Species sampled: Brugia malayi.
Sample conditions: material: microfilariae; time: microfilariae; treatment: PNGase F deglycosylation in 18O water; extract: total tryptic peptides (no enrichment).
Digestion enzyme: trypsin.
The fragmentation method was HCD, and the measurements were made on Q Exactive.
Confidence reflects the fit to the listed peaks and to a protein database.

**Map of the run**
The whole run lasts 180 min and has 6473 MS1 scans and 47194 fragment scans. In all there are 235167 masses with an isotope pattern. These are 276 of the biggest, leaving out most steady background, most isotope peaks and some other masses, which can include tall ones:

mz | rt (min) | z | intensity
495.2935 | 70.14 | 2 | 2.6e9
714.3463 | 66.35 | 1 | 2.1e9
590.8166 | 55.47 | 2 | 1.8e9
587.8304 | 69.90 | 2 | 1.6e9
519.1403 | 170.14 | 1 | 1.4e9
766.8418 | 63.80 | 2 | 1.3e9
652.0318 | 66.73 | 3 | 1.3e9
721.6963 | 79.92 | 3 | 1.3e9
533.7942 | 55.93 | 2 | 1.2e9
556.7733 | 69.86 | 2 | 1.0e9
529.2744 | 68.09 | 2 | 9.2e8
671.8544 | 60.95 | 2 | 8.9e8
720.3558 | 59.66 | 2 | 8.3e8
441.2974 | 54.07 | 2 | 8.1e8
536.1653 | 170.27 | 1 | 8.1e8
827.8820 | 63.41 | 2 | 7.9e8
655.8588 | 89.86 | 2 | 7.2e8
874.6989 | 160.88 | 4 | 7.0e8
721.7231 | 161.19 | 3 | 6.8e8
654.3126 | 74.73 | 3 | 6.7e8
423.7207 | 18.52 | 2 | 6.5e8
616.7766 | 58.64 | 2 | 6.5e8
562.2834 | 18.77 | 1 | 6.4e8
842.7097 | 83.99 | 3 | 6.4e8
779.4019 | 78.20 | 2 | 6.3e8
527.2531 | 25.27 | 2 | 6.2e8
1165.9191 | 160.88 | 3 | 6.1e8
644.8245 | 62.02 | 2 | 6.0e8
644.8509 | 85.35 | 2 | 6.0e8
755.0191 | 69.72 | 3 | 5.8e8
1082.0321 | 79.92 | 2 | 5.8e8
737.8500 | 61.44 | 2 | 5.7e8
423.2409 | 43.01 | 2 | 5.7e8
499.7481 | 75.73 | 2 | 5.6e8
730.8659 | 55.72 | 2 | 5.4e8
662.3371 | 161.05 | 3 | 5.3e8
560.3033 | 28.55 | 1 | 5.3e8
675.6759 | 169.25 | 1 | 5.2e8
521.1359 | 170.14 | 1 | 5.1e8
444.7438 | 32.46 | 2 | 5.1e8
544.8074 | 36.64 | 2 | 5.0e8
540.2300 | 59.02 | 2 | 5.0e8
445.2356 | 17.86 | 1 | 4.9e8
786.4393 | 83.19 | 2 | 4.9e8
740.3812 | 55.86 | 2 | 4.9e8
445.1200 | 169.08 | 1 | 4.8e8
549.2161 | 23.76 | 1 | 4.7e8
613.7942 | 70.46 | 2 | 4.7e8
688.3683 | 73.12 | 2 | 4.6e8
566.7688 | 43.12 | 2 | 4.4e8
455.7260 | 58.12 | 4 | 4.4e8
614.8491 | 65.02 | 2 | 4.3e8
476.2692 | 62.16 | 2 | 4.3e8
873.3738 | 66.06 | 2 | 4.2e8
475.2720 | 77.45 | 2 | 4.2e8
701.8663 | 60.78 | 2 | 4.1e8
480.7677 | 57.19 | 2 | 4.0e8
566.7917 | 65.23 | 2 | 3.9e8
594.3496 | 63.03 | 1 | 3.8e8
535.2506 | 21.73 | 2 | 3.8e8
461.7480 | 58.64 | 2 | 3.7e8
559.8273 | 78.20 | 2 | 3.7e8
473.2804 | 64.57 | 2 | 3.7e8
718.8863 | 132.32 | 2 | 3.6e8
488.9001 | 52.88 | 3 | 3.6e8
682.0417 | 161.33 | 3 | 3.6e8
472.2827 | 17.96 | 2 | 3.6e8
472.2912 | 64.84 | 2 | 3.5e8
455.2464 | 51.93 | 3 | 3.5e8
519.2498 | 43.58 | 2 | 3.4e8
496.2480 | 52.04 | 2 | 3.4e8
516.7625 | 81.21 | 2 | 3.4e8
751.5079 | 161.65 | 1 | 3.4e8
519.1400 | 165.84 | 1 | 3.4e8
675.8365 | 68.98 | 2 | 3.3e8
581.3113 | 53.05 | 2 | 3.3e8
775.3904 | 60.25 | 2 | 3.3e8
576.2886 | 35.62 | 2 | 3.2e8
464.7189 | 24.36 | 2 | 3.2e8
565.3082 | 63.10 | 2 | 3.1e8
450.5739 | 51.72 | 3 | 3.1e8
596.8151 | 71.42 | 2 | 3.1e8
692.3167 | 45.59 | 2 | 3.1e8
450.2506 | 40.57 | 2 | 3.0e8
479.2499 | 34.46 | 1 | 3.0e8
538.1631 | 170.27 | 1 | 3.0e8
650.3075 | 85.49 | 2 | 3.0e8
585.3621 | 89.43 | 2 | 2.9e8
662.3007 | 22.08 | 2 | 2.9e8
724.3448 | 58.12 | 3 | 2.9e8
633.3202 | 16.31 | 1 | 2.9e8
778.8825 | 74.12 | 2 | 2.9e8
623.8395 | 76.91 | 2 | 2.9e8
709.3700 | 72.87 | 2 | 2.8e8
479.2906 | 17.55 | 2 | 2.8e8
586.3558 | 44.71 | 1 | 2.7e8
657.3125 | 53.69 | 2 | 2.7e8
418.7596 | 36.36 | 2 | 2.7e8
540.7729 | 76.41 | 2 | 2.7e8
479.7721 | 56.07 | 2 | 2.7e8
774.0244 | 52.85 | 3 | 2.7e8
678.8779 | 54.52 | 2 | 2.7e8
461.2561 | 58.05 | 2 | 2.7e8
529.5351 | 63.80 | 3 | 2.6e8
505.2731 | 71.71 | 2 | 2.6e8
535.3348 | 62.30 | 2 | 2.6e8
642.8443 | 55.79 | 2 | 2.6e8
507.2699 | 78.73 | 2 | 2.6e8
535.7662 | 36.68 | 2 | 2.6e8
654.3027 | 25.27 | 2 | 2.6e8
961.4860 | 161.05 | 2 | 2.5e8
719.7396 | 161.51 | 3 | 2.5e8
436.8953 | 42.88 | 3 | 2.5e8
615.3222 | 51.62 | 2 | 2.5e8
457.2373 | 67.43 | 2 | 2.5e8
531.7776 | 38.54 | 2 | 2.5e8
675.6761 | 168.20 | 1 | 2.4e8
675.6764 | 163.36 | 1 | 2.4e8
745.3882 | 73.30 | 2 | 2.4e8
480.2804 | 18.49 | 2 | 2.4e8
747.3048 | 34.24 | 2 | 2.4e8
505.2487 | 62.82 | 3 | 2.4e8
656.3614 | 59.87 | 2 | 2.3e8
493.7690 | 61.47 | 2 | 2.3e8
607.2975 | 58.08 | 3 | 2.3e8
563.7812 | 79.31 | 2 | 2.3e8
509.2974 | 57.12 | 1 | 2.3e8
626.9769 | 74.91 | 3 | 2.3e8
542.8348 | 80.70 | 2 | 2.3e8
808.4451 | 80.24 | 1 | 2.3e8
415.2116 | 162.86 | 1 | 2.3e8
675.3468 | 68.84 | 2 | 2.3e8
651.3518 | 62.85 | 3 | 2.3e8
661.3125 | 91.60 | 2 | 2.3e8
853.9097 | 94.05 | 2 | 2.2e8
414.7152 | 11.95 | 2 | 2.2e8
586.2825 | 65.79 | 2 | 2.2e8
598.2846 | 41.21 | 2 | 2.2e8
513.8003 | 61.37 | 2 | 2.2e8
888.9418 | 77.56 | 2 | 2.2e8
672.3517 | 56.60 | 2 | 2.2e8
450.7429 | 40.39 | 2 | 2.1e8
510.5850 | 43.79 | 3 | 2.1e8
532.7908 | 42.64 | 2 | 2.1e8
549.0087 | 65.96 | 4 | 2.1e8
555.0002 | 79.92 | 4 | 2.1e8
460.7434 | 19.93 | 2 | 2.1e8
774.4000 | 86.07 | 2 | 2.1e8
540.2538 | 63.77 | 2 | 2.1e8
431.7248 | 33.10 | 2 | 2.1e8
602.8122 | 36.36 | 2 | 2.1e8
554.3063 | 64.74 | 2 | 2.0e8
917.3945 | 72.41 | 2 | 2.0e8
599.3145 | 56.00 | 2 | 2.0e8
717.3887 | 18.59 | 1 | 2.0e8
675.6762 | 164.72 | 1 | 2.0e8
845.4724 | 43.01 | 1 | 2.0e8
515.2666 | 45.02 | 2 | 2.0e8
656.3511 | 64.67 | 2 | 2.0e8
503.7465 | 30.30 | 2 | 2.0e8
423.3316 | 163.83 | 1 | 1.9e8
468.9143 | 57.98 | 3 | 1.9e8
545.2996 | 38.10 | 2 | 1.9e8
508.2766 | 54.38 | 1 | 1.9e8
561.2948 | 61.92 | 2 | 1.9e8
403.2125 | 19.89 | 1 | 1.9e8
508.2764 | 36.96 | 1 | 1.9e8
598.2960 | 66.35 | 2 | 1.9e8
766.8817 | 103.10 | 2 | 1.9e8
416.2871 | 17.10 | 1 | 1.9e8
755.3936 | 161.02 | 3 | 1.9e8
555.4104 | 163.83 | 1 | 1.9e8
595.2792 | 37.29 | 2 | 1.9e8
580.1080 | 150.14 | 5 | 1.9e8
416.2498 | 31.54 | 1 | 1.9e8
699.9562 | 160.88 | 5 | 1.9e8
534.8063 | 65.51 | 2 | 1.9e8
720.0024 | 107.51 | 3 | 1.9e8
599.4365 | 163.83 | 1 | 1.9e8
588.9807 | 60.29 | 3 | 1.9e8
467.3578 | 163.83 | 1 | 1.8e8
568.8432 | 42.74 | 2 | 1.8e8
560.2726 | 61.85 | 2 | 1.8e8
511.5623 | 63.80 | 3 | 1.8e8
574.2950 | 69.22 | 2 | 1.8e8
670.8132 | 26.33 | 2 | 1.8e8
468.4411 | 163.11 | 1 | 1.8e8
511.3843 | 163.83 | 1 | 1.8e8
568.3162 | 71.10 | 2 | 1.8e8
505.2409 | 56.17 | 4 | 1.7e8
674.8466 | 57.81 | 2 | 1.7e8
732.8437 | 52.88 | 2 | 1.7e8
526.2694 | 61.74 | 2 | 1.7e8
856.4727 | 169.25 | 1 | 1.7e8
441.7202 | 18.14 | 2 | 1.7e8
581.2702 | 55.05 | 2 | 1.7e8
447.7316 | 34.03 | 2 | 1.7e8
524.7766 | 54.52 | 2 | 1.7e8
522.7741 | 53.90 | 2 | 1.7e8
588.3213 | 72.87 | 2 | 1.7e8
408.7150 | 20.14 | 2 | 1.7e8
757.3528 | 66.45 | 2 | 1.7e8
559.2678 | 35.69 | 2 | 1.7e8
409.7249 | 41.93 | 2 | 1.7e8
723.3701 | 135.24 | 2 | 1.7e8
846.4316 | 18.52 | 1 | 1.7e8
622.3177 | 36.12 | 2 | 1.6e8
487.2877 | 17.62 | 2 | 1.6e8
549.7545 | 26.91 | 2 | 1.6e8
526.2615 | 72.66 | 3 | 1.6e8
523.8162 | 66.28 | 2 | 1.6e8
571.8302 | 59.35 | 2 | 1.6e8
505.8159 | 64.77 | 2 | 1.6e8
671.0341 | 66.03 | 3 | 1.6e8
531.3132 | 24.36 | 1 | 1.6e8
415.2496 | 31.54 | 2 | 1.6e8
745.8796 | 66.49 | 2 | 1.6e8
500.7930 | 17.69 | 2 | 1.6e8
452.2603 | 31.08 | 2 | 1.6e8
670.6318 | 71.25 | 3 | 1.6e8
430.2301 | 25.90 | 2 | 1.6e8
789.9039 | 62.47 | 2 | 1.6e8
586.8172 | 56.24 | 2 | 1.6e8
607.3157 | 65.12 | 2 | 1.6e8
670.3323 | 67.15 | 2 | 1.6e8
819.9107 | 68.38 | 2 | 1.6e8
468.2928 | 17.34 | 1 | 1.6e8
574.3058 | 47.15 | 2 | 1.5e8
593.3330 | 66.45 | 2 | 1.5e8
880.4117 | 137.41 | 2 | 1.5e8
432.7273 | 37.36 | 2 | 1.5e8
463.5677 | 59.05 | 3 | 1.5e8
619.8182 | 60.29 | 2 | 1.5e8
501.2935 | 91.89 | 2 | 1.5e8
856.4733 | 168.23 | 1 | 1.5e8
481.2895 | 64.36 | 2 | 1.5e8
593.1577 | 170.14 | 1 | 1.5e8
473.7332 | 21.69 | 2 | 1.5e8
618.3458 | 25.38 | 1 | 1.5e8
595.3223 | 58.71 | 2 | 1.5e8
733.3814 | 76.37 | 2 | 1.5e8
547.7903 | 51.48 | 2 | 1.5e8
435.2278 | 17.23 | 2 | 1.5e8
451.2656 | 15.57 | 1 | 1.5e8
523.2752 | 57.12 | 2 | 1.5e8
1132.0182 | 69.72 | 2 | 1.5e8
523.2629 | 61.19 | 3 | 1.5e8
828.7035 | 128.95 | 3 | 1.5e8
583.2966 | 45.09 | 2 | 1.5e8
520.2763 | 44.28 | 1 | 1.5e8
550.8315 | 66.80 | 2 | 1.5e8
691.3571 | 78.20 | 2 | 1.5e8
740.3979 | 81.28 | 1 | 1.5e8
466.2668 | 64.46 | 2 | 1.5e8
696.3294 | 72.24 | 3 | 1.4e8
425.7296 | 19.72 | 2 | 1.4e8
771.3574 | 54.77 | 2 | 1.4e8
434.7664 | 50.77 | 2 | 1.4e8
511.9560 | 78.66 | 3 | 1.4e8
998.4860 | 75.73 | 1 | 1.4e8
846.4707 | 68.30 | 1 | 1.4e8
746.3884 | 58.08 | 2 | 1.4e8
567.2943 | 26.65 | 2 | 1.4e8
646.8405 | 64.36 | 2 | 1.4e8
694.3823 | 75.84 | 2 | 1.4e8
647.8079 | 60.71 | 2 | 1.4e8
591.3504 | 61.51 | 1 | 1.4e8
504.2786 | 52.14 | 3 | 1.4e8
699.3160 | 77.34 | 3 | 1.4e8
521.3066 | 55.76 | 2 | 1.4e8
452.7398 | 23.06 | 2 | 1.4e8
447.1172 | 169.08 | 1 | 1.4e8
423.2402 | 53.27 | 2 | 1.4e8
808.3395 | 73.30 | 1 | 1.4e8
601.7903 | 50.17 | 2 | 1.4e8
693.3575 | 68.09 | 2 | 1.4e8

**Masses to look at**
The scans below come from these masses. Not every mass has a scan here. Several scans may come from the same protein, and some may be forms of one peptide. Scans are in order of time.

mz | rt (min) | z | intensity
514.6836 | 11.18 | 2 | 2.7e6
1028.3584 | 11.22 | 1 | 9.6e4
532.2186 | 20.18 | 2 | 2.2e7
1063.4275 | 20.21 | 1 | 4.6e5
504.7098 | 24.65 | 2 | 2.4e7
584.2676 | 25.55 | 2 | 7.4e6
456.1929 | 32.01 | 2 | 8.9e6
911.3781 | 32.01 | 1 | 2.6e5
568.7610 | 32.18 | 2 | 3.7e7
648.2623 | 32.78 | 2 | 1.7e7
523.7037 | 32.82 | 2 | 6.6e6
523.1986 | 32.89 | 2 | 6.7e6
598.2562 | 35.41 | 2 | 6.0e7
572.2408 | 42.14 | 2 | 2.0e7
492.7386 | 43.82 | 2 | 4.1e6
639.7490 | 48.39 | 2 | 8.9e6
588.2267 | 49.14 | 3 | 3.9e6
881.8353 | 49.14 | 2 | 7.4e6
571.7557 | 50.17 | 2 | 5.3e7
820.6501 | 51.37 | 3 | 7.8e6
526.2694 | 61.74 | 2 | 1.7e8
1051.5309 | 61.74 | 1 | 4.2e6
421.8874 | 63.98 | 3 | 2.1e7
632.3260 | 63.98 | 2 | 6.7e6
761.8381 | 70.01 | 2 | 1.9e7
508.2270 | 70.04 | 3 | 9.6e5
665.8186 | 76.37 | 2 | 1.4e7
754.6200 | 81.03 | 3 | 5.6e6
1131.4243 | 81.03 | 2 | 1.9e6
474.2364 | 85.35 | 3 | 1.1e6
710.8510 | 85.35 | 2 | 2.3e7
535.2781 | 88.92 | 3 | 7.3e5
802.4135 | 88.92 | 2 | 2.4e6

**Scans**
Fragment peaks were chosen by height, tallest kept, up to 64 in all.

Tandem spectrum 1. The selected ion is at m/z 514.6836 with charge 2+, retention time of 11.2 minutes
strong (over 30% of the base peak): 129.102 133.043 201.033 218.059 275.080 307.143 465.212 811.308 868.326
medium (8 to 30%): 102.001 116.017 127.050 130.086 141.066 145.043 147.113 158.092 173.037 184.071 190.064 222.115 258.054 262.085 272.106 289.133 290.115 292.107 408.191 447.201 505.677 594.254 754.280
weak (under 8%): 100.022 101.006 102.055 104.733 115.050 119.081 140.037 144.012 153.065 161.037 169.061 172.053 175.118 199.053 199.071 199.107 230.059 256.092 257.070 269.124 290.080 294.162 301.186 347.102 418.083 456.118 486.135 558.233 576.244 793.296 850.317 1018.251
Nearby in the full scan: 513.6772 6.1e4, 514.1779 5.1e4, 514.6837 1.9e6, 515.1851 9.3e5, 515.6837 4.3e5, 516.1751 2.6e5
Peak assignments:
147.113: y1 +K
307.143: y2 +C(cam)
408.191: y3 +T
465.212: y4 +G
594.254: y5 +E
754.280: y6 +C(cam)
811.308: y7 +G
868.326: y8 +G
218.059: b2 +C(cam)G
275.080: b3 +G
129.102: y1-H2O
130.086: y1-NH3
289.133: y2-H2O
290.115: y2-NH3
447.201: y4-H2O
576.244: y5-H2O
793.296: y7-H2O
850.317: y8-H2O
257.070: b3-H2O
133.043: a1
190.064: a2
505.677: p-H2O++
115.050: int. GG
262.085: int. TC(cam)
290.080: int. C(cam)E
347.102: int. GC(cam)E
102.055: immonium E
Peptide call: C(cam)GGC(cam)EGTC(cam)K
Reliability: 99%
From: Trypsin inhibitor, putative (Bm4303, A0A4E9F9C1)

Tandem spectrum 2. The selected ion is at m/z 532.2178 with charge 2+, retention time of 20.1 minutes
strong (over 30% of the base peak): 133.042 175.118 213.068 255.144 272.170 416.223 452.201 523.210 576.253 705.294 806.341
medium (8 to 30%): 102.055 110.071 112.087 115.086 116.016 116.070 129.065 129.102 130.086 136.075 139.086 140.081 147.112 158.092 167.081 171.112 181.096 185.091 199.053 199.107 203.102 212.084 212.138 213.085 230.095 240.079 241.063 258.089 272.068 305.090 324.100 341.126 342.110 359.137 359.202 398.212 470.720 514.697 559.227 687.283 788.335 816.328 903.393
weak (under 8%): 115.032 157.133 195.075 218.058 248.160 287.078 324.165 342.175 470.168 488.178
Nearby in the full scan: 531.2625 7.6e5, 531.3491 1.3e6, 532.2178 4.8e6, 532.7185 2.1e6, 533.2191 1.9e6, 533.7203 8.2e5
Peak assignments:
175.118: y1 +R
272.170: y2 +P
359.202: y3 +S
416.223: y4 +G
576.253: y5 +C(cam)
705.294: y6 +E
806.341: y7 +T
903.393: y8 +P
452.201: y8++
258.089: b2 +C(cam)P
359.137: b3 +T
488.178: b4 +E
158.092: y1-NH3
255.144: y2-NH3
342.175: y3-NH3
398.212: y4-H2O
559.227: y5-NH3
687.283: y6-H2O
788.335: y7-H2O
240.079: b2-H2O
341.126: b3-H2O
470.168: b4-H2O
133.042: a1
230.095: a2
523.210: p-H2O++
167.081: int. SP-H2O
171.112: int. PT-CO
181.096: int. PT-H2O
185.091: int. SP
199.107: int. PT
218.058: int. C(cam)G
287.078: int. C(cam)GS-H2O
305.090: int. C(cam)GS
102.055: immonium E
112.087: immonium R-NH3
Peptide call: C(cam)PTEC(cam)GSPR
Reliability: 99%
From: Trypsin inhibitor, putative (Bm4303, A0A4E9F9C1)

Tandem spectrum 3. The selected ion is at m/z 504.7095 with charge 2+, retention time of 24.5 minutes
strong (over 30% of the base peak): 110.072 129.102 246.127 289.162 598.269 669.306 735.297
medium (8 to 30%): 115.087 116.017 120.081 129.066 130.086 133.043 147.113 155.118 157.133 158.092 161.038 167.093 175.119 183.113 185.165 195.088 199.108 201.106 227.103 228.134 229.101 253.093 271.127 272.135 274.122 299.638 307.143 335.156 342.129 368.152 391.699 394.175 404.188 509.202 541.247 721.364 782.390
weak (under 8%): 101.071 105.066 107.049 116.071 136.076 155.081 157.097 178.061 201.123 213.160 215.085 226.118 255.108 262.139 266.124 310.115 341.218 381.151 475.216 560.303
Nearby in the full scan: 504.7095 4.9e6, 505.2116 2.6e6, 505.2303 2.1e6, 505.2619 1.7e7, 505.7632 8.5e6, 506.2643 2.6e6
Peak assignments:
147.113: y1 +K
307.143: y2 +C(cam)
394.175: y3 +S
509.202: y4 +D
255.108: y4++
735.297: y6 +PE
368.152: y6++
274.122: b2 +C(cam)I
129.102: y1-H2O
130.086: y1-NH3
133.043: a1
246.127: a2
342.129: int. PED
Peptide call: C(cam)IPEDSC(cam)K
Reliability: 98%
From: Trypsin inhibitor, putative (Bm4303, A0A4E9F9C1)
Probable second peptide in the scan: AGVLAGHDNR/2 at m/z 505.26, with b2 129.066, y1 175.119, b3 228.134, y2 289.162, b4 341.218, y3 404.188, y4 541.247, y5 598.269, y6 669.306, b8 721.364, y7 782.390

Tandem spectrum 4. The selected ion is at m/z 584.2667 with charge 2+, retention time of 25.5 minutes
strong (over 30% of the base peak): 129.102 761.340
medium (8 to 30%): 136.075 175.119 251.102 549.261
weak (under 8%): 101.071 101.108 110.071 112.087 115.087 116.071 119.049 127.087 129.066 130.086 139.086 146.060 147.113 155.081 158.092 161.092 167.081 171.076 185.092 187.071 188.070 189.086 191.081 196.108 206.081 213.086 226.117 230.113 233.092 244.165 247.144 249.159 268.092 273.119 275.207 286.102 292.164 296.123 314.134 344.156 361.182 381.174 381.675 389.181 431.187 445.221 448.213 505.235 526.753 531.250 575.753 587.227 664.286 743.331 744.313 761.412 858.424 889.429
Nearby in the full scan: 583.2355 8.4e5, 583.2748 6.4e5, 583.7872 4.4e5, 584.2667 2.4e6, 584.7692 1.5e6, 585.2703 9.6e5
Peak assignments:
175.119: y1 +R
361.182: y3 +AD
448.213: y4 +S
549.261: y5 +T
664.286: y6 +D
761.340: y7 +P
381.174: y7++
889.429: y8 +K
445.221: y8++
526.753: y9++ +Y
158.092: y1-NH3
273.119: y2-NH3
344.156: y3-NH3
431.187: y4-NH3
531.250: y5-H2O
743.331: y7-H2O
744.313: y7-NH3
389.181: b3-H2O
251.102: a2
575.753: p-NH3++
161.092: int. TS-CO
171.076: int. TS-H2O
185.092: int. PD-CO
187.071: int. AD
189.086: int. TS
213.086: int. PD
292.164: int. YK
296.123: int. PDT-H2O
314.134: int. PDT
587.227: int. PDTSAD
101.108: immonium K
112.087: immonium R-NH3
136.075: immonium Y
Peptide call: DYKPDTSADR
Reliability: 99%
From: Trypsin inhibitor, putative (Bm4303, A0A4E9F9C1)

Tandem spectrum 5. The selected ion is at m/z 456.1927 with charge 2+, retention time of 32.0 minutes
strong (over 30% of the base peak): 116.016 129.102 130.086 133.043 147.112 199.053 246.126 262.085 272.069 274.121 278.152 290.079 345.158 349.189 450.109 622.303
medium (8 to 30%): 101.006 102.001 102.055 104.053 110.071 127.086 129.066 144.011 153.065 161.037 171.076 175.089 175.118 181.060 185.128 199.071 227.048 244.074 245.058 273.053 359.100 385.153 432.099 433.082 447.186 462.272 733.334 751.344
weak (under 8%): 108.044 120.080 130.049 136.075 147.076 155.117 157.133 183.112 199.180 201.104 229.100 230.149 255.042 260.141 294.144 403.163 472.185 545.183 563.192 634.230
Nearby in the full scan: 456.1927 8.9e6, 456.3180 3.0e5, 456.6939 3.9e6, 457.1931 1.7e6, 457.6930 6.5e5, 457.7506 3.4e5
Peak assignments:
147.112: y1 +K
278.152: y2 +M
349.189: y3 +A
462.272: y4 +L
622.303: y5 +C(cam)
751.344: y6 +E
290.079: b2 +C(cam)E
450.109: b3 +C(cam)
563.192: b4 +L
634.230: b5 +A
129.102: y1-H2O
130.086: y1-NH3
260.141: y2-H2O
733.334: y6-H2O
272.069: b2-H2O
432.099: b3-H2O
545.183: b4-H2O
133.043: a1
262.085: a2
447.186: p-H2O++
157.133: int. LA-CO
185.128: int. LA
246.126: int. C(cam)L-CO
274.121: int. C(cam)L
345.158: int. C(cam)LA
385.153: int. EC(cam)L-H2O
403.163: int. EC(cam)L
102.055: immonium E
104.053: immonium M
Peptide call: C(cam)EC(cam)LAMK
Reliability: 99%
From: Trypsin inhibitor, putative (Bm4303, A0A4E9F9C1)

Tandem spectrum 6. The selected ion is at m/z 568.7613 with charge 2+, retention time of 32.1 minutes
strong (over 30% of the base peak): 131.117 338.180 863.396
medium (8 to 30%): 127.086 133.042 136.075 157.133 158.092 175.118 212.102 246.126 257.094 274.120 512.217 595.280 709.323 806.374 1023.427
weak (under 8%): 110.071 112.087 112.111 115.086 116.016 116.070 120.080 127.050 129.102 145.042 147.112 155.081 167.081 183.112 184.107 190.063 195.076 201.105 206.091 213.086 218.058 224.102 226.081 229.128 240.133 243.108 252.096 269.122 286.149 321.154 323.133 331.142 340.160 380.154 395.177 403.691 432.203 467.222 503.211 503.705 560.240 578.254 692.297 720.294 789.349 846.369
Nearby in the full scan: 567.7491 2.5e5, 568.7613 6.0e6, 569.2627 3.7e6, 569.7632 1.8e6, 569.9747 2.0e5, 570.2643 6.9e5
Peak assignments:
175.118: y1 +R
338.180: y2 +Y
467.222: y3 +E
595.280: y4 +Q
709.323: y5 +N
806.374: y6 +P
403.691: y6++
863.396: y7 +G
432.203: y7++
1023.427: y8 +C(cam)
512.217: y8++
274.120: b2 +IC(cam)
331.142: b3 +G
158.092: y1-NH3
321.154: y2-NH3
578.254: y4-NH3
692.297: y5-NH3
789.349: y6-NH3
395.177: y6-NH3++
846.369: y7-NH3
503.211: y8-H2O++
503.705: y8-NH3++
246.126: a2
560.240: p-NH3++
127.086: int. GP-CO
155.081: int. GP
184.107: int. PN-CO
190.063: int. C(cam)G-CO
212.102: int. PN
218.058: int. C(cam)G
243.108: int. NQ
269.122: int. GPN
340.160: int. PNQ
112.087: immonium R-NH3
133.042: immonium C(cam)
136.075: immonium Y
Peptide call: IC(cam)GPNQEYR
Reliability: 99%
From: Trypsin inhibitor, putative (Bm4303, A0A4E9F9C1)

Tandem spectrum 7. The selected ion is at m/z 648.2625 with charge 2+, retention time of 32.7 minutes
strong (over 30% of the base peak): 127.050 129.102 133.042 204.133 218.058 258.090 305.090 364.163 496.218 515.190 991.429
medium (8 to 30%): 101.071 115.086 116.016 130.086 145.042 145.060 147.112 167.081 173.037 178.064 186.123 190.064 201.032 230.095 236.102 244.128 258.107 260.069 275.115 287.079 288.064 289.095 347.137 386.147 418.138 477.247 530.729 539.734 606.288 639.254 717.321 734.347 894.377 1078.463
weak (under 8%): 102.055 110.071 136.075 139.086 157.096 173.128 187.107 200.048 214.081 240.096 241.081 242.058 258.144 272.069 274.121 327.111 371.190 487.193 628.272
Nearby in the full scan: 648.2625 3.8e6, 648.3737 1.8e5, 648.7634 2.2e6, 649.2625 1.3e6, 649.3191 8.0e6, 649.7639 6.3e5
Peak assignments:
147.112: y1 +K
204.133: y2 +G
364.163: y3 +C(cam)
477.247: y4 +I
606.288: y5 +E
734.347: y6 +Q
894.377: y7 +C(cam)
991.429: y8 +P
496.218: y8++
1078.463: y9 +S
539.734: y9++
218.058: b2 +C(cam)G
305.090: b3 +S
129.102: y1-H2O
130.086: y1-NH3
186.123: y2-H2O
187.107: y2-NH3
347.137: y3-NH3
717.321: y6-NH3
530.729: y9-H2O++
200.048: b2-H2O
287.079: b3-H2O
133.042: a1
190.064: a2
639.254: p-H2O++
127.050: int. GS-H2O
145.060: int. GS
230.095: int. PC(cam)-CO
240.096: int. QE-H2O
258.090: int. PC(cam)
258.107: int. QE
274.121: int. IC(cam)
289.095: int. C(cam)Q
371.190: int. QEI
386.147: int. PC(cam)Q
418.138: int. C(cam)QE
515.190: int. PC(cam)QE
628.272: int. PC(cam)QEI
101.071: immonium Q
102.055: immonium E
Peptide call: C(cam)GSPC(cam)QEIC(cam)GK
Reliability: 99%
From: Trypsin inhibitor, putative (Bm4303, A0A4E9F9C1)

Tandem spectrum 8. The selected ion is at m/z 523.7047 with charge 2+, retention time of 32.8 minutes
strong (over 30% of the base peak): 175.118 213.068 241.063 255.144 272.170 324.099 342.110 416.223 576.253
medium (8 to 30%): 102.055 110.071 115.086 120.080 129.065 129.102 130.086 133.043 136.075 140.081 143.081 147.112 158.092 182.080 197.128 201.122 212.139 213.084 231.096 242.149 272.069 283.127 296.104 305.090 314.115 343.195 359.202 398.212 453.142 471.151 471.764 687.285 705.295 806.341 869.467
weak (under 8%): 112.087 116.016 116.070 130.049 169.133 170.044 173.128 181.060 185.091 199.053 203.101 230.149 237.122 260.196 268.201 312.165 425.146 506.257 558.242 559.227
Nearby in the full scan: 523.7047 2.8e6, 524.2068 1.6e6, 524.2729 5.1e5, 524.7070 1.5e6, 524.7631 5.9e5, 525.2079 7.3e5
Relative to scan 2, this peptide measures about 17.03 Da lighter. The peaks in common include scan 2's y1, y2, y3, y4, y5, y6 and y7. Shifted by that mass: that scan's b2 to 241.063, b3 to 342.110, b4 to 471.151.
Peak assignments:
175.118: y1 +R
272.170: y2 +P
359.202: y3 +S
416.223: y4 +G
576.253: y5 +C(cam)
705.295: y6 +E
806.341: y7 +T
241.063: b2 +C(pyrocam)P
342.110: b3 +T
471.151: b4 +E
158.092: y1-NH3
255.144: y2-NH3
398.212: y4-H2O
558.242: y5-H2O
559.227: y5-NH3
687.285: y6-H2O
324.099: b3-H2O
453.142: b4-H2O
116.016: a1
213.068: a2
314.115: a3
185.091: int. SP
203.101: int. TE-CO
213.084: int. TE-H2O
231.096: int. TE
305.090: int. C(cam)GS
102.055: immonium E
112.087: immonium R-NH3
133.043: immonium C(cam)
Peptide call: C(pyrocam)PTEC(cam)GSPR
Reliability: 75%
Next best: something else (25%)
From: Trypsin inhibitor, putative (Bm4303, A0A4E9F9C1), if the peptide is right

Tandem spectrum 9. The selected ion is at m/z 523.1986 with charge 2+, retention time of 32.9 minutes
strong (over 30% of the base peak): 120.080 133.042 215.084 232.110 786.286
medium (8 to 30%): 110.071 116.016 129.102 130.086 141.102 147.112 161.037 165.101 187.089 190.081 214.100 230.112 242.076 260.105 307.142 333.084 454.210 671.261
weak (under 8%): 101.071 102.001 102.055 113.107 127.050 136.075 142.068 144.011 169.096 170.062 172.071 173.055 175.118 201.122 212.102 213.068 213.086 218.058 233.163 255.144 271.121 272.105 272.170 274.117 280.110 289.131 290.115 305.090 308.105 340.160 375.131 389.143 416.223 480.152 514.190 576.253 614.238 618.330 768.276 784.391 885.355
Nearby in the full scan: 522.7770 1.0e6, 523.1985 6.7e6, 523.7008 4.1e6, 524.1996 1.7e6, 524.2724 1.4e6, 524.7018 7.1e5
Peak assignments:
147.112: y1 +K
307.142: y2 +C(cam)
454.210: y3 +F
614.238: y4 +C(cam)
671.261: y5 +G
786.286: y6 +D
885.355: y7 +V
260.105: b2 +C(cam)V
375.131: b3 +D
129.102: y1-H2O
130.086: y1-NH3
289.131: y2-H2O
290.115: y2-NH3
768.276: y6-H2O
133.042: a1
232.110: a2
514.190: p-H2O++
173.055: int. DG
218.058: int. GC(cam)
280.110: int. C(cam)F-CO
308.105: int. C(cam)F
333.084: int. DGC(cam)
480.152: int. DGC(cam)F
120.080: immonium F
Peptide call: C(cam)VDGC(cam)FC(cam)K
Reliability: 99%
From: Trypsin inhibitor, putative (Bm4303, A0A4E9F9C1)

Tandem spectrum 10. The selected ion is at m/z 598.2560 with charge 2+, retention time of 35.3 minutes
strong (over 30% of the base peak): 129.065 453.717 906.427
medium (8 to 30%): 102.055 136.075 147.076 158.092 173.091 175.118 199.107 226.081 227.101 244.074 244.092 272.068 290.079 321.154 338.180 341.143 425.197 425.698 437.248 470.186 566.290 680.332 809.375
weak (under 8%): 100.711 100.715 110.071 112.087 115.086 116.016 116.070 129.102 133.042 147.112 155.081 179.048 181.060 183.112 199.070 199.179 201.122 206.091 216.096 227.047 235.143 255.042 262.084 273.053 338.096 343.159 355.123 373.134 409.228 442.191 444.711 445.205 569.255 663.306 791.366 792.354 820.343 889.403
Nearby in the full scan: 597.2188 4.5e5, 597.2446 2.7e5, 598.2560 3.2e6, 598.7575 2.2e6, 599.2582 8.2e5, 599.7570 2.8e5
Peak assignments:
175.118: y1 +R
338.180: y2 +Y
437.248: y3 +V
566.290: y4 +E
680.332: y5 +N
809.375: y6 +E
906.427: y7 +P
453.717: y7++
290.079: b2 +EC(cam)
158.092: y1-NH3
321.154: y2-NH3
663.306: y5-NH3
791.366: y6-H2O
792.354: y6-NH3
889.403: y7-NH3
444.711: y7-H2O++
445.205: y7-NH3++
272.068: b2-H2O
102.055: a1
262.084: a2
199.107: int. PE-CO
216.096: int. EN-CO
226.081: int. EN-H2O
227.101: int. PE
244.092: int. EN
341.143: int. PEN
343.159: int. NEV
355.123: int. ENE-H2O
373.134: int. ENE
470.186: int. PENE
569.255: int. PENEV
112.087: immonium R-NH3
133.042: immonium C(cam)
136.075: immonium Y
Peptide call: EC(cam)PENEVYR
Reliability: 99%
From: Trypsin inhibitor, putative (Bm4303, A0A4E9F9C1)

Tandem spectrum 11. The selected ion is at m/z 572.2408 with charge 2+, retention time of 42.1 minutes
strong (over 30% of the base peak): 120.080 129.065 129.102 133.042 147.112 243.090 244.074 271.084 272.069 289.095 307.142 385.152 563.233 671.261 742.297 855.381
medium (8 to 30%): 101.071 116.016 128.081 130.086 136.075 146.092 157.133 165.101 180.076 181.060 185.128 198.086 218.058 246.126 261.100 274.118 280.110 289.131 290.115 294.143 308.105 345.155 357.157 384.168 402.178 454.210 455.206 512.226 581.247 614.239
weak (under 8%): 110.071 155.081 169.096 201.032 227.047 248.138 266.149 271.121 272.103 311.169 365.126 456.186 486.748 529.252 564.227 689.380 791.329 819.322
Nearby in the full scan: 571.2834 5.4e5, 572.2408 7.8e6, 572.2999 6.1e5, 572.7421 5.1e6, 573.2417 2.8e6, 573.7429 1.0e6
Peak assignments:
147.112: y1 +K
307.142: y2 +C(cam)
454.210: y3 +F
614.239: y4 +C(cam)
671.261: y5 +G
742.297: y6 +A
855.381: y7 +L
289.095: b2 +QC(cam)
402.178: b3 +L
129.102: y1-H2O
130.086: y1-NH3
289.131: y2-H2O
290.115: y2-NH3
271.084: b2-H2O
272.069: b2-NH3
384.168: b3-H2O
385.152: b3-NH3
455.206: b4-H2O
456.186: b4-NH3
512.226: b5-H2O
819.322: b7-H2O
101.071: a1
261.100: a2
563.233: p-H2O++
129.065: int. AG
157.133: int. LA-CO
185.128: int. LA
218.058: int. GC(cam)
280.110: int. C(cam)F-CO
308.105: int. C(cam)F
345.155: int. C(cam)LA
365.126: int. GC(cam)F
120.080: immonium F
133.042: immonium C(cam)
Peptide call: QC(cam)LAGC(cam)FC(cam)K
Reliability: 99%
From: Trypsin inhibitor, putative (Bm4303, A0A4E9F9C1)

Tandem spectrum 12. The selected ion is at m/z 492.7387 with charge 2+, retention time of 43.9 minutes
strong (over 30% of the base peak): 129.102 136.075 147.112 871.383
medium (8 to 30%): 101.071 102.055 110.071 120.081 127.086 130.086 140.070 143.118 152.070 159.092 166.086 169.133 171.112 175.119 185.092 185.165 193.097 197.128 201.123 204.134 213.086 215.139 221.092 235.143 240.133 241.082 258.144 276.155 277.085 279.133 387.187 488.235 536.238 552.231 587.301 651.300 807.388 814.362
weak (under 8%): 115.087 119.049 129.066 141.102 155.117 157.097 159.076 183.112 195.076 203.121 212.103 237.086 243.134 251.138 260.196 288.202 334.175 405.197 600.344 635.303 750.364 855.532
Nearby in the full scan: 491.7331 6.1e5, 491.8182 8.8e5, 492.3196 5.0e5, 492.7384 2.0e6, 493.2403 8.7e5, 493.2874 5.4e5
Peak assignments:
147.112: y1 +K
276.155: y2 +E
405.197: y3 +E
552.231: y4 +M(ox)
651.300: y5 +V
814.362: y6 +Y
871.383: y7 +G
171.112: b2 +LG
334.175: b3 +Y
129.102: y1-H2O
130.086: y1-NH3
258.144: y2-H2O
387.187: y3-H2O
488.235: y4-CH4SO
587.301: y5-CH4SO
750.364: y6-CH4SO
807.388: y7-CH4SO
143.118: a2
102.055: immonium E
136.075: immonium Y
Peptide call: LGYVM(ox)EEK
Reliability: 99%
From: Trypsin inhibitor, putative (Bm4303, A0A4E9F9C1)

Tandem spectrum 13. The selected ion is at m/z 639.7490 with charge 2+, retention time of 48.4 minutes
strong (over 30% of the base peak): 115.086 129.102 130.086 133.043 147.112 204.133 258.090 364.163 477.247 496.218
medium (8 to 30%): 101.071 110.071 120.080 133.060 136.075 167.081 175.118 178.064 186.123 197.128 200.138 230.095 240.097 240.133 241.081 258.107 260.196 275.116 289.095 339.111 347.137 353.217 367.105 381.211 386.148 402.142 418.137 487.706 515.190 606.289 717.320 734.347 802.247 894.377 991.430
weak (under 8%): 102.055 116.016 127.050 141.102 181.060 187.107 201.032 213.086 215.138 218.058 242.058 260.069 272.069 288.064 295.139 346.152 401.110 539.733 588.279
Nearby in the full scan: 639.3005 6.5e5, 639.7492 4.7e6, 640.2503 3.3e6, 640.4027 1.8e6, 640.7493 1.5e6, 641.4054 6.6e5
Compared with scan 7, the neutral mass is about 17.03 Da lighter. Shared peaks include that scan's y3, y4, y5, y6, y7, y8, y8++ and y9++. Shifted by that mass: that scan's b2 to 201.032, b3 to 288.064.
Peak assignments:
147.112: y1 +K
204.133: y2 +G
364.163: y3 +C(cam)
477.247: y4 +I
606.289: y5 +E
734.347: y6 +Q
894.377: y7 +C(cam)
991.430: y8 +P
496.218: y8++
539.733: y9++ +S
201.032: b2 +C(pyrocam)G
288.064: b3 +S
802.247: b7
129.102: y1-H2O
130.086: y1-NH3
186.123: y2-H2O
187.107: y2-NH3
346.152: y3-H2O
347.137: y3-NH3
588.279: y5-H2O
295.139: y5-NH3++
717.320: y6-NH3
487.706: y8-NH3++
367.105: b4-H2O
116.016: a1
260.069: a3
218.058: int. C(cam)G
230.095: int. PC(cam)-CO
240.097: int. QE-H2O
258.090: int. PC(cam)
258.107: int. QE
289.095: int. C(cam)Q
386.148: int. PC(cam)Q
402.142: int. GSPC(cam)
418.137: int. C(cam)QE
515.190: int. PC(cam)QE
101.071: immonium Q
102.055: immonium E
133.043: immonium C(cam)
Peptide call: C(pyrocam)GSPC(cam)QEIC(cam)GK
Reliability: 75%
Next best: something else (25%)
From: Trypsin inhibitor, putative (Bm4303, A0A4E9F9C1), if the peptide is right

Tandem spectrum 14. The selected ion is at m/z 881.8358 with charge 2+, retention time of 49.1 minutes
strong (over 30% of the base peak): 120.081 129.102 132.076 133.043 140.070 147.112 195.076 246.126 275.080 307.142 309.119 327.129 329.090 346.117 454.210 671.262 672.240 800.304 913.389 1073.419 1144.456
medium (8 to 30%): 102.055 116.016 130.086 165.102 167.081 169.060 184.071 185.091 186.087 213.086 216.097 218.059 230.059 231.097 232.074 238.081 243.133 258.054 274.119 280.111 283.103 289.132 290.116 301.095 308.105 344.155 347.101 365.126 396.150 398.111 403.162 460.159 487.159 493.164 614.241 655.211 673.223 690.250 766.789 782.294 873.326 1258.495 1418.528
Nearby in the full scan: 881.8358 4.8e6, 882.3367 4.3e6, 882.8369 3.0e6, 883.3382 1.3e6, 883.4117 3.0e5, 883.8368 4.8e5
Peak assignments:
147.112: y1 +K
307.142: y2 +C(cam)
454.210: y3 +F
614.241: y4 +C(cam)
671.262: y5 +G
800.304: y6 +E
913.389: y7 +I
1073.419: y8 +C(cam)
1144.456: y9 +A
1258.495: y10 +N
1418.528: y11 +C(cam)
766.789: y12++ +N
231.097: b2 +ET
690.250: b6
129.102: y1-H2O
130.086: y1-NH3
289.132: y2-H2O
290.116: y2-NH3
782.294: y6-H2O
213.086: b2-H2O
327.129: b3-H2O
487.159: b4-H2O
672.240: b6-H2O
673.223: b6-NH3
102.055: a1
873.326: p-NH3++
186.087: int. NA
216.097: int. TN
218.059: int. GC(cam)
232.074: int. AC(cam)
243.133: int. IE
246.126: int. C(cam)I-CO
274.119: int. C(cam)I
275.080: int. NC(cam)
280.111: int. C(cam)F-CO
308.105: int. C(cam)F
329.090: int. EGC(cam)-H2O
346.117: int. C(cam)NA
347.101: int. EGC(cam)
365.126: int. GC(cam)F
403.162: int. C(cam)IE
460.159: int. NC(cam)NA
120.081: immonium F
133.043: immonium C(cam)
Peptide call: ETNC(cam)NAC(cam)IEGC(cam)FC(cam)K
Reliability: 99%
From: Trypsin inhibitor, putative (Bm4303, A0A4E9F9C1)

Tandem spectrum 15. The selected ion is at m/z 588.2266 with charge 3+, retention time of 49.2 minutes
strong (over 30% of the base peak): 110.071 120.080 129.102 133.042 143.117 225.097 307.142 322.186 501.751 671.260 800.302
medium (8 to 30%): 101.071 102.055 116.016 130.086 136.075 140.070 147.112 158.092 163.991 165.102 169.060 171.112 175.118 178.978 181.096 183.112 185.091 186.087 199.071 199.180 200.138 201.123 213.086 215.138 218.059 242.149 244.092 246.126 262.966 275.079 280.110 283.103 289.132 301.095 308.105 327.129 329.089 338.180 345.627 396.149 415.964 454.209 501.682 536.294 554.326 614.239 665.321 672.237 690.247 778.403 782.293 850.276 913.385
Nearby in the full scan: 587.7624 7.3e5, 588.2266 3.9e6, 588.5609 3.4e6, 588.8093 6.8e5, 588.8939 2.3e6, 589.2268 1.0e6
The same neutral mass as scan 14, at another charge and at about the same time. Recurring here: that scan's b6, y1, y2, y3, y4, y5, y6 and y7.
Peak assignments:
147.112: y1 +K
307.142: y2 +C(cam)
454.209: y3 +F
614.239: y4 +C(cam)
671.260: y5 +G
800.302: y6 +E
913.385: y7 +I
690.247: b6
850.276: b7 +C(cam)
129.102: y1-H2O
130.086: y1-NH3
289.132: y2-H2O
782.293: y6-H2O
213.086: b2-H2O
327.129: b3-H2O
672.237: b6-H2O
102.055: a1
120.080: immonium F
133.042: immonium C(cam)
Peptide call: ETNC(cam)NAC(cam)IEGC(cam)FC(cam)K
Reliability: 99%
From: Trypsin inhibitor, putative (Bm4303, A0A4E9F9C1)

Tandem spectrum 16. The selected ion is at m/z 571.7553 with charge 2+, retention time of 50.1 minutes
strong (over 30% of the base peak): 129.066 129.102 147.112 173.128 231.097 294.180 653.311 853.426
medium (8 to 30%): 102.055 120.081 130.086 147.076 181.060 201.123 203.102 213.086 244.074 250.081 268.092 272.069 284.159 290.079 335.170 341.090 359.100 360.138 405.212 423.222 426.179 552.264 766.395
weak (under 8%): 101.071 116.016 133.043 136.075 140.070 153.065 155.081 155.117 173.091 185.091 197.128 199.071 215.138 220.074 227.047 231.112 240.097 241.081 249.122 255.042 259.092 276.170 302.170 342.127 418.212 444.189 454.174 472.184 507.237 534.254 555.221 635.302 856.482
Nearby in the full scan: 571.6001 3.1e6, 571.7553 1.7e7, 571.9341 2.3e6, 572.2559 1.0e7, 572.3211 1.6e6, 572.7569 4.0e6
Peak assignments:
147.112: y1 +K
294.180: y2 +F
423.222: y3 +E
552.264: y4 +E
653.311: y5 +T
766.395: y6 +I
853.426: y7 +S
507.237: y8++ +C(cam)
290.079: b2 +EC(cam)
129.102: y1-H2O
130.086: y1-NH3
276.170: y2-H2O
405.212: y3-H2O
534.254: y4-H2O
635.302: y5-H2O
418.212: y7-H2O++
272.069: b2-H2O
359.100: b3-H2O
472.184: b4-H2O
102.055: a1
173.128: int. SI-CO
197.128: int. IT-H2O
201.123: int. SI
203.102: int. TE-CO
213.086: int. TE-H2O
215.138: int. IT
231.097: int. TE
241.081: int. EE-H2O
259.092: int. EE
284.159: int. SIT-H2O
302.170: int. SIT
342.127: int. TEE-H2O
360.138: int. TEE
120.081: immonium F
133.043: immonium C(cam)
Peptide call: EC(cam)SITEEFK
Reliability: 99%
From: Trypsin inhibitor, putative (Bm4303, A0A4E9F9C1)

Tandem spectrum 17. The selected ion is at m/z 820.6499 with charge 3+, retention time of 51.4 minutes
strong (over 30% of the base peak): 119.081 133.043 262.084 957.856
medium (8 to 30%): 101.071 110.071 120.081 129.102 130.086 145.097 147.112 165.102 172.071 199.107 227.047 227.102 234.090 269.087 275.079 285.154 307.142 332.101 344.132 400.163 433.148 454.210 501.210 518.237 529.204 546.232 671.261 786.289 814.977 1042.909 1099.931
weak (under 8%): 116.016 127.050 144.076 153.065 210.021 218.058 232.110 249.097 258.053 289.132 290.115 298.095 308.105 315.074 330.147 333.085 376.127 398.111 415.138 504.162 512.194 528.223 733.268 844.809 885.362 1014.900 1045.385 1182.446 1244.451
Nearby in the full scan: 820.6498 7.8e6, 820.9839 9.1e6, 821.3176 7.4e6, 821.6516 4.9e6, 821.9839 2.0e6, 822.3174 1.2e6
Peak assignments:
147.112: y1 +K
307.142: y2 +C(cam)
454.210: y3 +F
671.261: y5 +GC(cam)
786.289: y6 +D
885.362: y7 +V
1045.385: y8 +C(cam)
1182.446: y9 +H
262.084: b2 +TC(cam)
376.127: b3 +N
433.148: b4 +G
546.232: b5 +L
129.102: y1-H2O
130.086: y1-NH3
289.132: y2-H2O
290.115: y2-NH3
415.138: b4-H2O
528.223: b5-H2O
529.204: b5-NH3
234.090: a2
518.237: a5
285.154: int. NGL
332.101: int. C(cam)NG
333.085: int. DGC(cam)
512.194: int. HC(cam)VD
101.071: immonium Q
110.071: immonium H
120.081: immonium F
133.043: immonium C(cam)
Peptide call: TC(cam)NGLPEN(deam)C(cam)TQHC(cam)VDGC(cam)FC(cam)K via the M+2 peak
Reliability: 70%
Next best: TC(cam)NGLPENC(cam)TQ(deam)HC(cam)VDGC(cam)FC(cam)K via the M+2 peak (15%)
From: Trypsin inhibitor, putative (Bm4303, A0A4E9F9C1)

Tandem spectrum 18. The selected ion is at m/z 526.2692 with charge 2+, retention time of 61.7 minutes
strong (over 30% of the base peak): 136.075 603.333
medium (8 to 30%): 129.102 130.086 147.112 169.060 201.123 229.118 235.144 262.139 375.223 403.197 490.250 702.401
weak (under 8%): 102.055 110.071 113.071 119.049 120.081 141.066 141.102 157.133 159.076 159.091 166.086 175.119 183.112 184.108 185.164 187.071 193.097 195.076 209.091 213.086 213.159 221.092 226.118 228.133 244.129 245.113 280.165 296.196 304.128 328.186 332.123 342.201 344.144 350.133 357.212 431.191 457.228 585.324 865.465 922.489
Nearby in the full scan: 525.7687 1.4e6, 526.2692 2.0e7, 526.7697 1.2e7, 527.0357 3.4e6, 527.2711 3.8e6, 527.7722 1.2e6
Peak assignments:
147.112: y1 +K
262.139: y2 +D
375.223: y3 +L
490.250: y4 +D
603.333: y5 +L
702.401: y6 +V
865.465: y7 +Y
922.489: y8 +G
187.071: b2 +EG
350.133: b3 +Y
129.102: y1-H2O
130.086: y1-NH3
244.129: y2-H2O
245.113: y2-NH3
357.212: y3-H2O
585.324: y5-H2O
169.060: b2-H2O
332.123: b3-H2O
431.191: b4-H2O
102.055: a1
159.076: a2
185.164: int. VL-CO
193.097: int. GY-CO
201.123: int. LD-CO
213.159: int. VL
221.092: int. GY
229.118: int. LD
328.186: int. VLD
342.201: int. LDL
344.144: int. DLD
457.228: int. LDLD
136.075: immonium Y
Peptide call: EGYVLDLDK
Reliability: 99%
From: Trypsin inhibitor, putative (Bm4303, A0A4E9F9C1)

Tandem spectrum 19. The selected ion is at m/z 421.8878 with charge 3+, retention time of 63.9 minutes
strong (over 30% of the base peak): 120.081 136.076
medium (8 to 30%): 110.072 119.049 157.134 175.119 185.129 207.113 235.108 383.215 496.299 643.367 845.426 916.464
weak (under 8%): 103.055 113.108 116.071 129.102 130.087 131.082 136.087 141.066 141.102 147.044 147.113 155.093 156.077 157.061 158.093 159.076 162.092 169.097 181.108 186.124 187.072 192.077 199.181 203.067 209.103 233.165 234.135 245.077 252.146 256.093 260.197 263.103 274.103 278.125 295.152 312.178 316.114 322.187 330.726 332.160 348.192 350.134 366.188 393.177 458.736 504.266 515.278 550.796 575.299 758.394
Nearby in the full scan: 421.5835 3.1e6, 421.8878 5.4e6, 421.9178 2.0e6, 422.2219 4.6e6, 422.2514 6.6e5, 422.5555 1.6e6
Peak assignments:
175.119: y1 +R
312.178: y2 +H
383.215: y3 +A
496.299: y4 +L
643.367: y5 +F
322.187: y5++
758.394: y6 +D
845.426: y7 +S
916.464: y8 +A
458.736: y8++
515.278: y9++ +L
550.796: y10++ +A
235.108: b2 +YA
348.192: b3 +L
158.093: y1-NH3
295.152: y2-NH3
366.188: y3-NH3
207.113: a2
131.082: int. AS-CO
141.066: int. AS-H2O
157.134: int. AL-CO
159.076: int. AS
181.108: int. AH-CO
185.129: int. AL
203.067: int. SD
209.103: int. AH
256.093: int. ASD-H2O
263.103: int. DF
274.103: int. ASD
350.134: int. SDF
110.072: immonium H
120.081: immonium F
136.076: immonium Y
Peptide call: YALASDFLAHR
Reliability: 99%
From: Trypsin inhibitor, putative (Bm4303, A0A4E9F9C1)

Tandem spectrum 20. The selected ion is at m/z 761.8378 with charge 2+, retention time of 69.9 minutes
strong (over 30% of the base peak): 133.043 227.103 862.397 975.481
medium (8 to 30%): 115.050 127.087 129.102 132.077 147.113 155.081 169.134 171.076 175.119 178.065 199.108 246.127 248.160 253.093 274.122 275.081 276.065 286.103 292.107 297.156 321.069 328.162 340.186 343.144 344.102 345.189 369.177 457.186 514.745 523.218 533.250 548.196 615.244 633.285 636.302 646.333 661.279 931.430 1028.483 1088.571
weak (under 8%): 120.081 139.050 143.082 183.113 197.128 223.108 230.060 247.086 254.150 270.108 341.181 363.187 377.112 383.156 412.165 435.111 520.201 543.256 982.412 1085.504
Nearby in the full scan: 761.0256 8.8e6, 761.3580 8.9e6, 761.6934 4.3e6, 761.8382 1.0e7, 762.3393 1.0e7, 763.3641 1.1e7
Peak assignments:
147.113: y1 +K
248.160: y2 +T
363.187: y3 +D
523.218: y4 +C(cam)
636.302: y5 +L
862.397: y7 +PE
975.481: y8 +L
1088.571: y9 +I
115.050: b2 +GG
275.081: b3 +C(cam)
435.111: b4 +C(cam)
548.196: b5 +I
661.279: b6 +L
129.102: y1-H2O
247.086: a3
520.201: a5
633.285: a6
340.186: int. LPE
377.112: int. C(cam)DT
615.244: int. PELC(cam)D
133.043: immonium C(cam)
Peptide call: GGC(cam)C(cam)ILPELC(cam)DTK
Reliability: 99%
From: Trypsin inhibitor, putative (Bm4303, A0A4E9F9C1)

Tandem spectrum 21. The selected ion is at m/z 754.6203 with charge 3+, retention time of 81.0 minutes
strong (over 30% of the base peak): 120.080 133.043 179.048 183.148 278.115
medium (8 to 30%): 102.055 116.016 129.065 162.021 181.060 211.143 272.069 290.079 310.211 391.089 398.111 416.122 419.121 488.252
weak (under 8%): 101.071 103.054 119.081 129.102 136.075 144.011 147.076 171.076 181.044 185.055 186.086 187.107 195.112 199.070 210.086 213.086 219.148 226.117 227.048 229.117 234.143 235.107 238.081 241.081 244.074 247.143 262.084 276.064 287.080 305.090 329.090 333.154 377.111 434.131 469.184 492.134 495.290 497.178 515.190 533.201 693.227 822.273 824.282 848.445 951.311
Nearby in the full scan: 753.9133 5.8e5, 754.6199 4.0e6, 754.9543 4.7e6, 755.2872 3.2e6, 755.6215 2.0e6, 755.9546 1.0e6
Peak assignments:
179.048: y1 +C(cam)
278.115: y2 +V
488.252: y4 +PI
290.079: b2 +EC(cam)
434.131: b4 +GS
533.201: b5 +V
693.227: b6 +C(cam)
822.273: b7 +E
951.311: b8 +E
272.069: b2-H2O
329.090: b3-H2O
416.122: b4-H2O
515.190: b5-H2O
102.055: a1
262.084: a2
183.148: int. PI-CO
186.086: int. GQ
187.107: int. SV
211.143: int. PI
226.117: int. QP
276.064: int. C(cam)D
287.080: int. C(cam)GS-H2O
305.090: int. C(cam)GS
310.211: int. PIV
333.154: int. FGQ
377.111: int. TC(cam)D
391.089: int. C(cam)DD
419.121: int. C(cam)EE
492.134: int. TC(cam)DD
101.071: immonium Q
120.080: immonium F
133.043: immonium C(cam)
Peptide call: EC(cam)GSVC(cam)EETC(cam)DDFGQPIVC(cam)
Reliability: 99%
From: Trypsin inhibitor, putative (Bm4303, A0A4E9F9C1)

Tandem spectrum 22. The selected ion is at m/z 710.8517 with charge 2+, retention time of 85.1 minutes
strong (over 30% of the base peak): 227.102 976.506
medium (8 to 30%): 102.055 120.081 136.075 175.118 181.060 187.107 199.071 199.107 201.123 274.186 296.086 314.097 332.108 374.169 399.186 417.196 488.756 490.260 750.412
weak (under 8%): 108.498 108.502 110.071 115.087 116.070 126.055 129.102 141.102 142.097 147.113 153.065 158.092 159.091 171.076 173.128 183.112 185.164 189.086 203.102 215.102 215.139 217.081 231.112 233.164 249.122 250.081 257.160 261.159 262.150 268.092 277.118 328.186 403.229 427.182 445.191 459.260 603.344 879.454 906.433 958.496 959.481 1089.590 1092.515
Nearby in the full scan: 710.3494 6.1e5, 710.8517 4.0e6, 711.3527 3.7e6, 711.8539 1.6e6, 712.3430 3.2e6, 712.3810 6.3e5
Peak assignments:
175.118: y1 +R
274.186: y2 +V
403.229: y3 +E
490.260: y4 +S
603.344: y5 +I
750.412: y6 +F
879.454: y7 +E
976.506: y8 +P
488.756: y8++
1089.590: y9 +I
217.081: b2 +ES
332.108: b3 +D
445.191: b4 +I
158.092: y1-NH3
257.160: y2-NH3
958.496: y8-H2O
959.481: y8-NH3
199.071: b2-H2O
314.097: b3-H2O
427.182: b4-H2O
102.055: a1
189.086: a2
417.196: a4
173.128: int. IS-CO
183.112: int. IS-H2O
199.107: int. PE-CO
201.123: int. IS
227.102: int. PE
233.164: int. FI-CO
249.122: int. EF-CO
261.159: int. FI
277.118: int. EF
374.169: int. PEF
120.081: immonium F
Peptide call: ESDIPEFISEVR
Reliability: 99%
From: Trypsin inhibitor, putative (Bm4303, A0A4E9F9C1)

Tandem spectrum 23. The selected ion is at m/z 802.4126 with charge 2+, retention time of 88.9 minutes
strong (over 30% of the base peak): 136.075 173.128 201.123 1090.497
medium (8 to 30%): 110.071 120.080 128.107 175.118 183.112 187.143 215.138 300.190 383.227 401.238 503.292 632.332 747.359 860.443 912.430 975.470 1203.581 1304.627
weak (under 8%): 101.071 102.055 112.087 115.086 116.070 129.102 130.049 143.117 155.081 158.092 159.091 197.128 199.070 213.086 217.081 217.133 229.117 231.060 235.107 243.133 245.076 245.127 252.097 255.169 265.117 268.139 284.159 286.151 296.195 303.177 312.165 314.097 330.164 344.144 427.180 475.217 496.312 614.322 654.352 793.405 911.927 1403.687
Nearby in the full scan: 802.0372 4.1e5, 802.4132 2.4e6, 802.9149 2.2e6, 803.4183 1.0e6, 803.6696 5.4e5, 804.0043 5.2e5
Peak assignments:
175.118: y1 +R
303.177: y2 +Q
503.292: y4 +SL
632.332: y5 +E
747.359: y6 +D
860.443: y7 +L
975.470: y8 +D
1090.497: y9 +D
1203.581: y10 +I
1304.627: y11 +T
1403.687: y12 +V
201.123: b2 +SL
300.190: b3 +V
401.238: b4 +T
158.092: y1-NH3
286.151: y2-NH3
614.322: y5-H2O
183.112: b2-H2O
383.227: b4-H2O
496.312: b5-H2O
173.128: a2
793.405: p-H2O++
187.143: int. TI-CO
197.128: int. TI-H2O
199.070: int. ES-H2O
215.138: int. TI
217.081: int. ES
229.117: int. ID
231.060: int. DD
245.076: int. DE
330.164: int. TID
344.144: int. IDD
101.071: immonium Q
102.055: immonium E
112.087: immonium R-NH3
Peptide call: SLVTIDDLDESLQR
Reliability: 99%
From: Bm6438 (Bm6438, A0A0H5S9C5)

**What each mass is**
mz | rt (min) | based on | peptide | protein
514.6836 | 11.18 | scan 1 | C(cam)GGC(cam)EGTC(cam)K | Trypsin inhibitor, putative (A0A4E9F9C1)
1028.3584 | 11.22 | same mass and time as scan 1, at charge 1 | C(cam)GGC(cam)EGTC(cam)K | Trypsin inhibitor, putative (A0A4E9F9C1)
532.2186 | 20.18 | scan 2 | C(cam)PTEC(cam)GSPR | Trypsin inhibitor, putative (A0A4E9F9C1)
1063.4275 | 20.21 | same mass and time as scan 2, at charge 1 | C(cam)PTEC(cam)GSPR | Trypsin inhibitor, putative (A0A4E9F9C1)
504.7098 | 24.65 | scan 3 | C(cam)IPEDSC(cam)K | Trypsin inhibitor, putative (A0A4E9F9C1)
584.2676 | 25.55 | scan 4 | DYKPDTSADR | Trypsin inhibitor, putative (A0A4E9F9C1)
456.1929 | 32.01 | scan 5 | C(cam)EC(cam)LAMK | Trypsin inhibitor, putative (A0A4E9F9C1)
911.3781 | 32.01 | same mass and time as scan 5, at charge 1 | C(cam)EC(cam)LAMK | Trypsin inhibitor, putative (A0A4E9F9C1)
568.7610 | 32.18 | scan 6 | IC(cam)GPNQEYR | Trypsin inhibitor, putative (A0A4E9F9C1)
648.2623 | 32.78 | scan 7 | C(cam)GSPC(cam)QEIC(cam)GK | Trypsin inhibitor, putative (A0A4E9F9C1)
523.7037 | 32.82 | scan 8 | C(pyrocam)PTEC(cam)GSPR (uncertain) | Trypsin inhibitor, putative (A0A4E9F9C1), if the peptide is right
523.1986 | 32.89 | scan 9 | C(cam)VDGC(cam)FC(cam)K | Trypsin inhibitor, putative (A0A4E9F9C1)
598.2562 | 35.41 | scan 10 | EC(cam)PENEVYR | Trypsin inhibitor, putative (A0A4E9F9C1)
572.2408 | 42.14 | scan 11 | QC(cam)LAGC(cam)FC(cam)K | Trypsin inhibitor, putative (A0A4E9F9C1)
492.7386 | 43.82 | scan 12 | LGYVM(ox)EEK | Trypsin inhibitor, putative (A0A4E9F9C1)
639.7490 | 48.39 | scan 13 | C(pyrocam)GSPC(cam)QEIC(cam)GK (uncertain) | Trypsin inhibitor, putative (A0A4E9F9C1), if the peptide is right
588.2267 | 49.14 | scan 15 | ETNC(cam)NAC(cam)IEGC(cam)FC(cam)K | Trypsin inhibitor, putative (A0A4E9F9C1)
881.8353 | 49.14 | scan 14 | ETNC(cam)NAC(cam)IEGC(cam)FC(cam)K | Trypsin inhibitor, putative (A0A4E9F9C1)
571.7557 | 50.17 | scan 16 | EC(cam)SITEEFK | Trypsin inhibitor, putative (A0A4E9F9C1)
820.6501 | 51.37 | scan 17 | TC(cam)NGLPEN(deam)C(cam)TQHC(cam)VDGC(cam)FC(cam)K via the M+2 peak (uncertain) | Trypsin inhibitor, putative (A0A4E9F9C1)
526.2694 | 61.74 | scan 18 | EGYVLDLDK | Trypsin inhibitor, putative (A0A4E9F9C1)
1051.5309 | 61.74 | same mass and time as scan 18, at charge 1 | EGYVLDLDK | Trypsin inhibitor, putative (A0A4E9F9C1)
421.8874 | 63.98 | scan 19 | YALASDFLAHR | Trypsin inhibitor, putative (A0A4E9F9C1)
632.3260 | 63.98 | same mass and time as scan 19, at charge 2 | YALASDFLAHR | Trypsin inhibitor, putative (A0A4E9F9C1)
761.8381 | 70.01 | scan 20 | GGC(cam)C(cam)ILPELC(cam)DTK | Trypsin inhibitor, putative (A0A4E9F9C1)
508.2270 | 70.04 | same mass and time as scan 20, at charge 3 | GGC(cam)C(cam)ILPELC(cam)DTK | Trypsin inhibitor, putative (A0A4E9F9C1)
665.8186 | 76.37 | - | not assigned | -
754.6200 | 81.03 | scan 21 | EC(cam)GSVC(cam)EETC(cam)DDFGQPIVC(cam) | Trypsin inhibitor, putative (A0A4E9F9C1)
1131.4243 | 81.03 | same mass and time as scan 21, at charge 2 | EC(cam)GSVC(cam)EETC(cam)DDFGQPIVC(cam) | Trypsin inhibitor, putative (A0A4E9F9C1)
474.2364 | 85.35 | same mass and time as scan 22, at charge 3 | ESDIPEFISEVR | Trypsin inhibitor, putative (A0A4E9F9C1)
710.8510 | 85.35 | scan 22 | ESDIPEFISEVR | Trypsin inhibitor, putative (A0A4E9F9C1)
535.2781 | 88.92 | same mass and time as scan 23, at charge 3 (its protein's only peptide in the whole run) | SLVTIDDLDESLQR | Bm6438 (A0A0H5S9C5) (rests on one peptide)
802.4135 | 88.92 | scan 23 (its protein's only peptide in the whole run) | SLVTIDDLDESLQR | Bm6438 (A0A0H5S9C5) (rests on one peptide)

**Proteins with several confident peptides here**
- Scans 1, 2, 3, 4, 5, 6, 7, 9, 10, 11, 12, 14, 15, 16, 17, 18, 19, 20, 21 and 22: 19 peptides of Trypsin inhibitor, putative (Bm4303, A0A4E9F9C1). These scans cover residues 99-126, 129-137, 146-158, 163-171, 180-216, 220-228, 230-240, 243-264, 291-299, 305-320, 378-388, 394-403 and 424-435 of its 477 residues. Scans 8 and 13 may belong here too.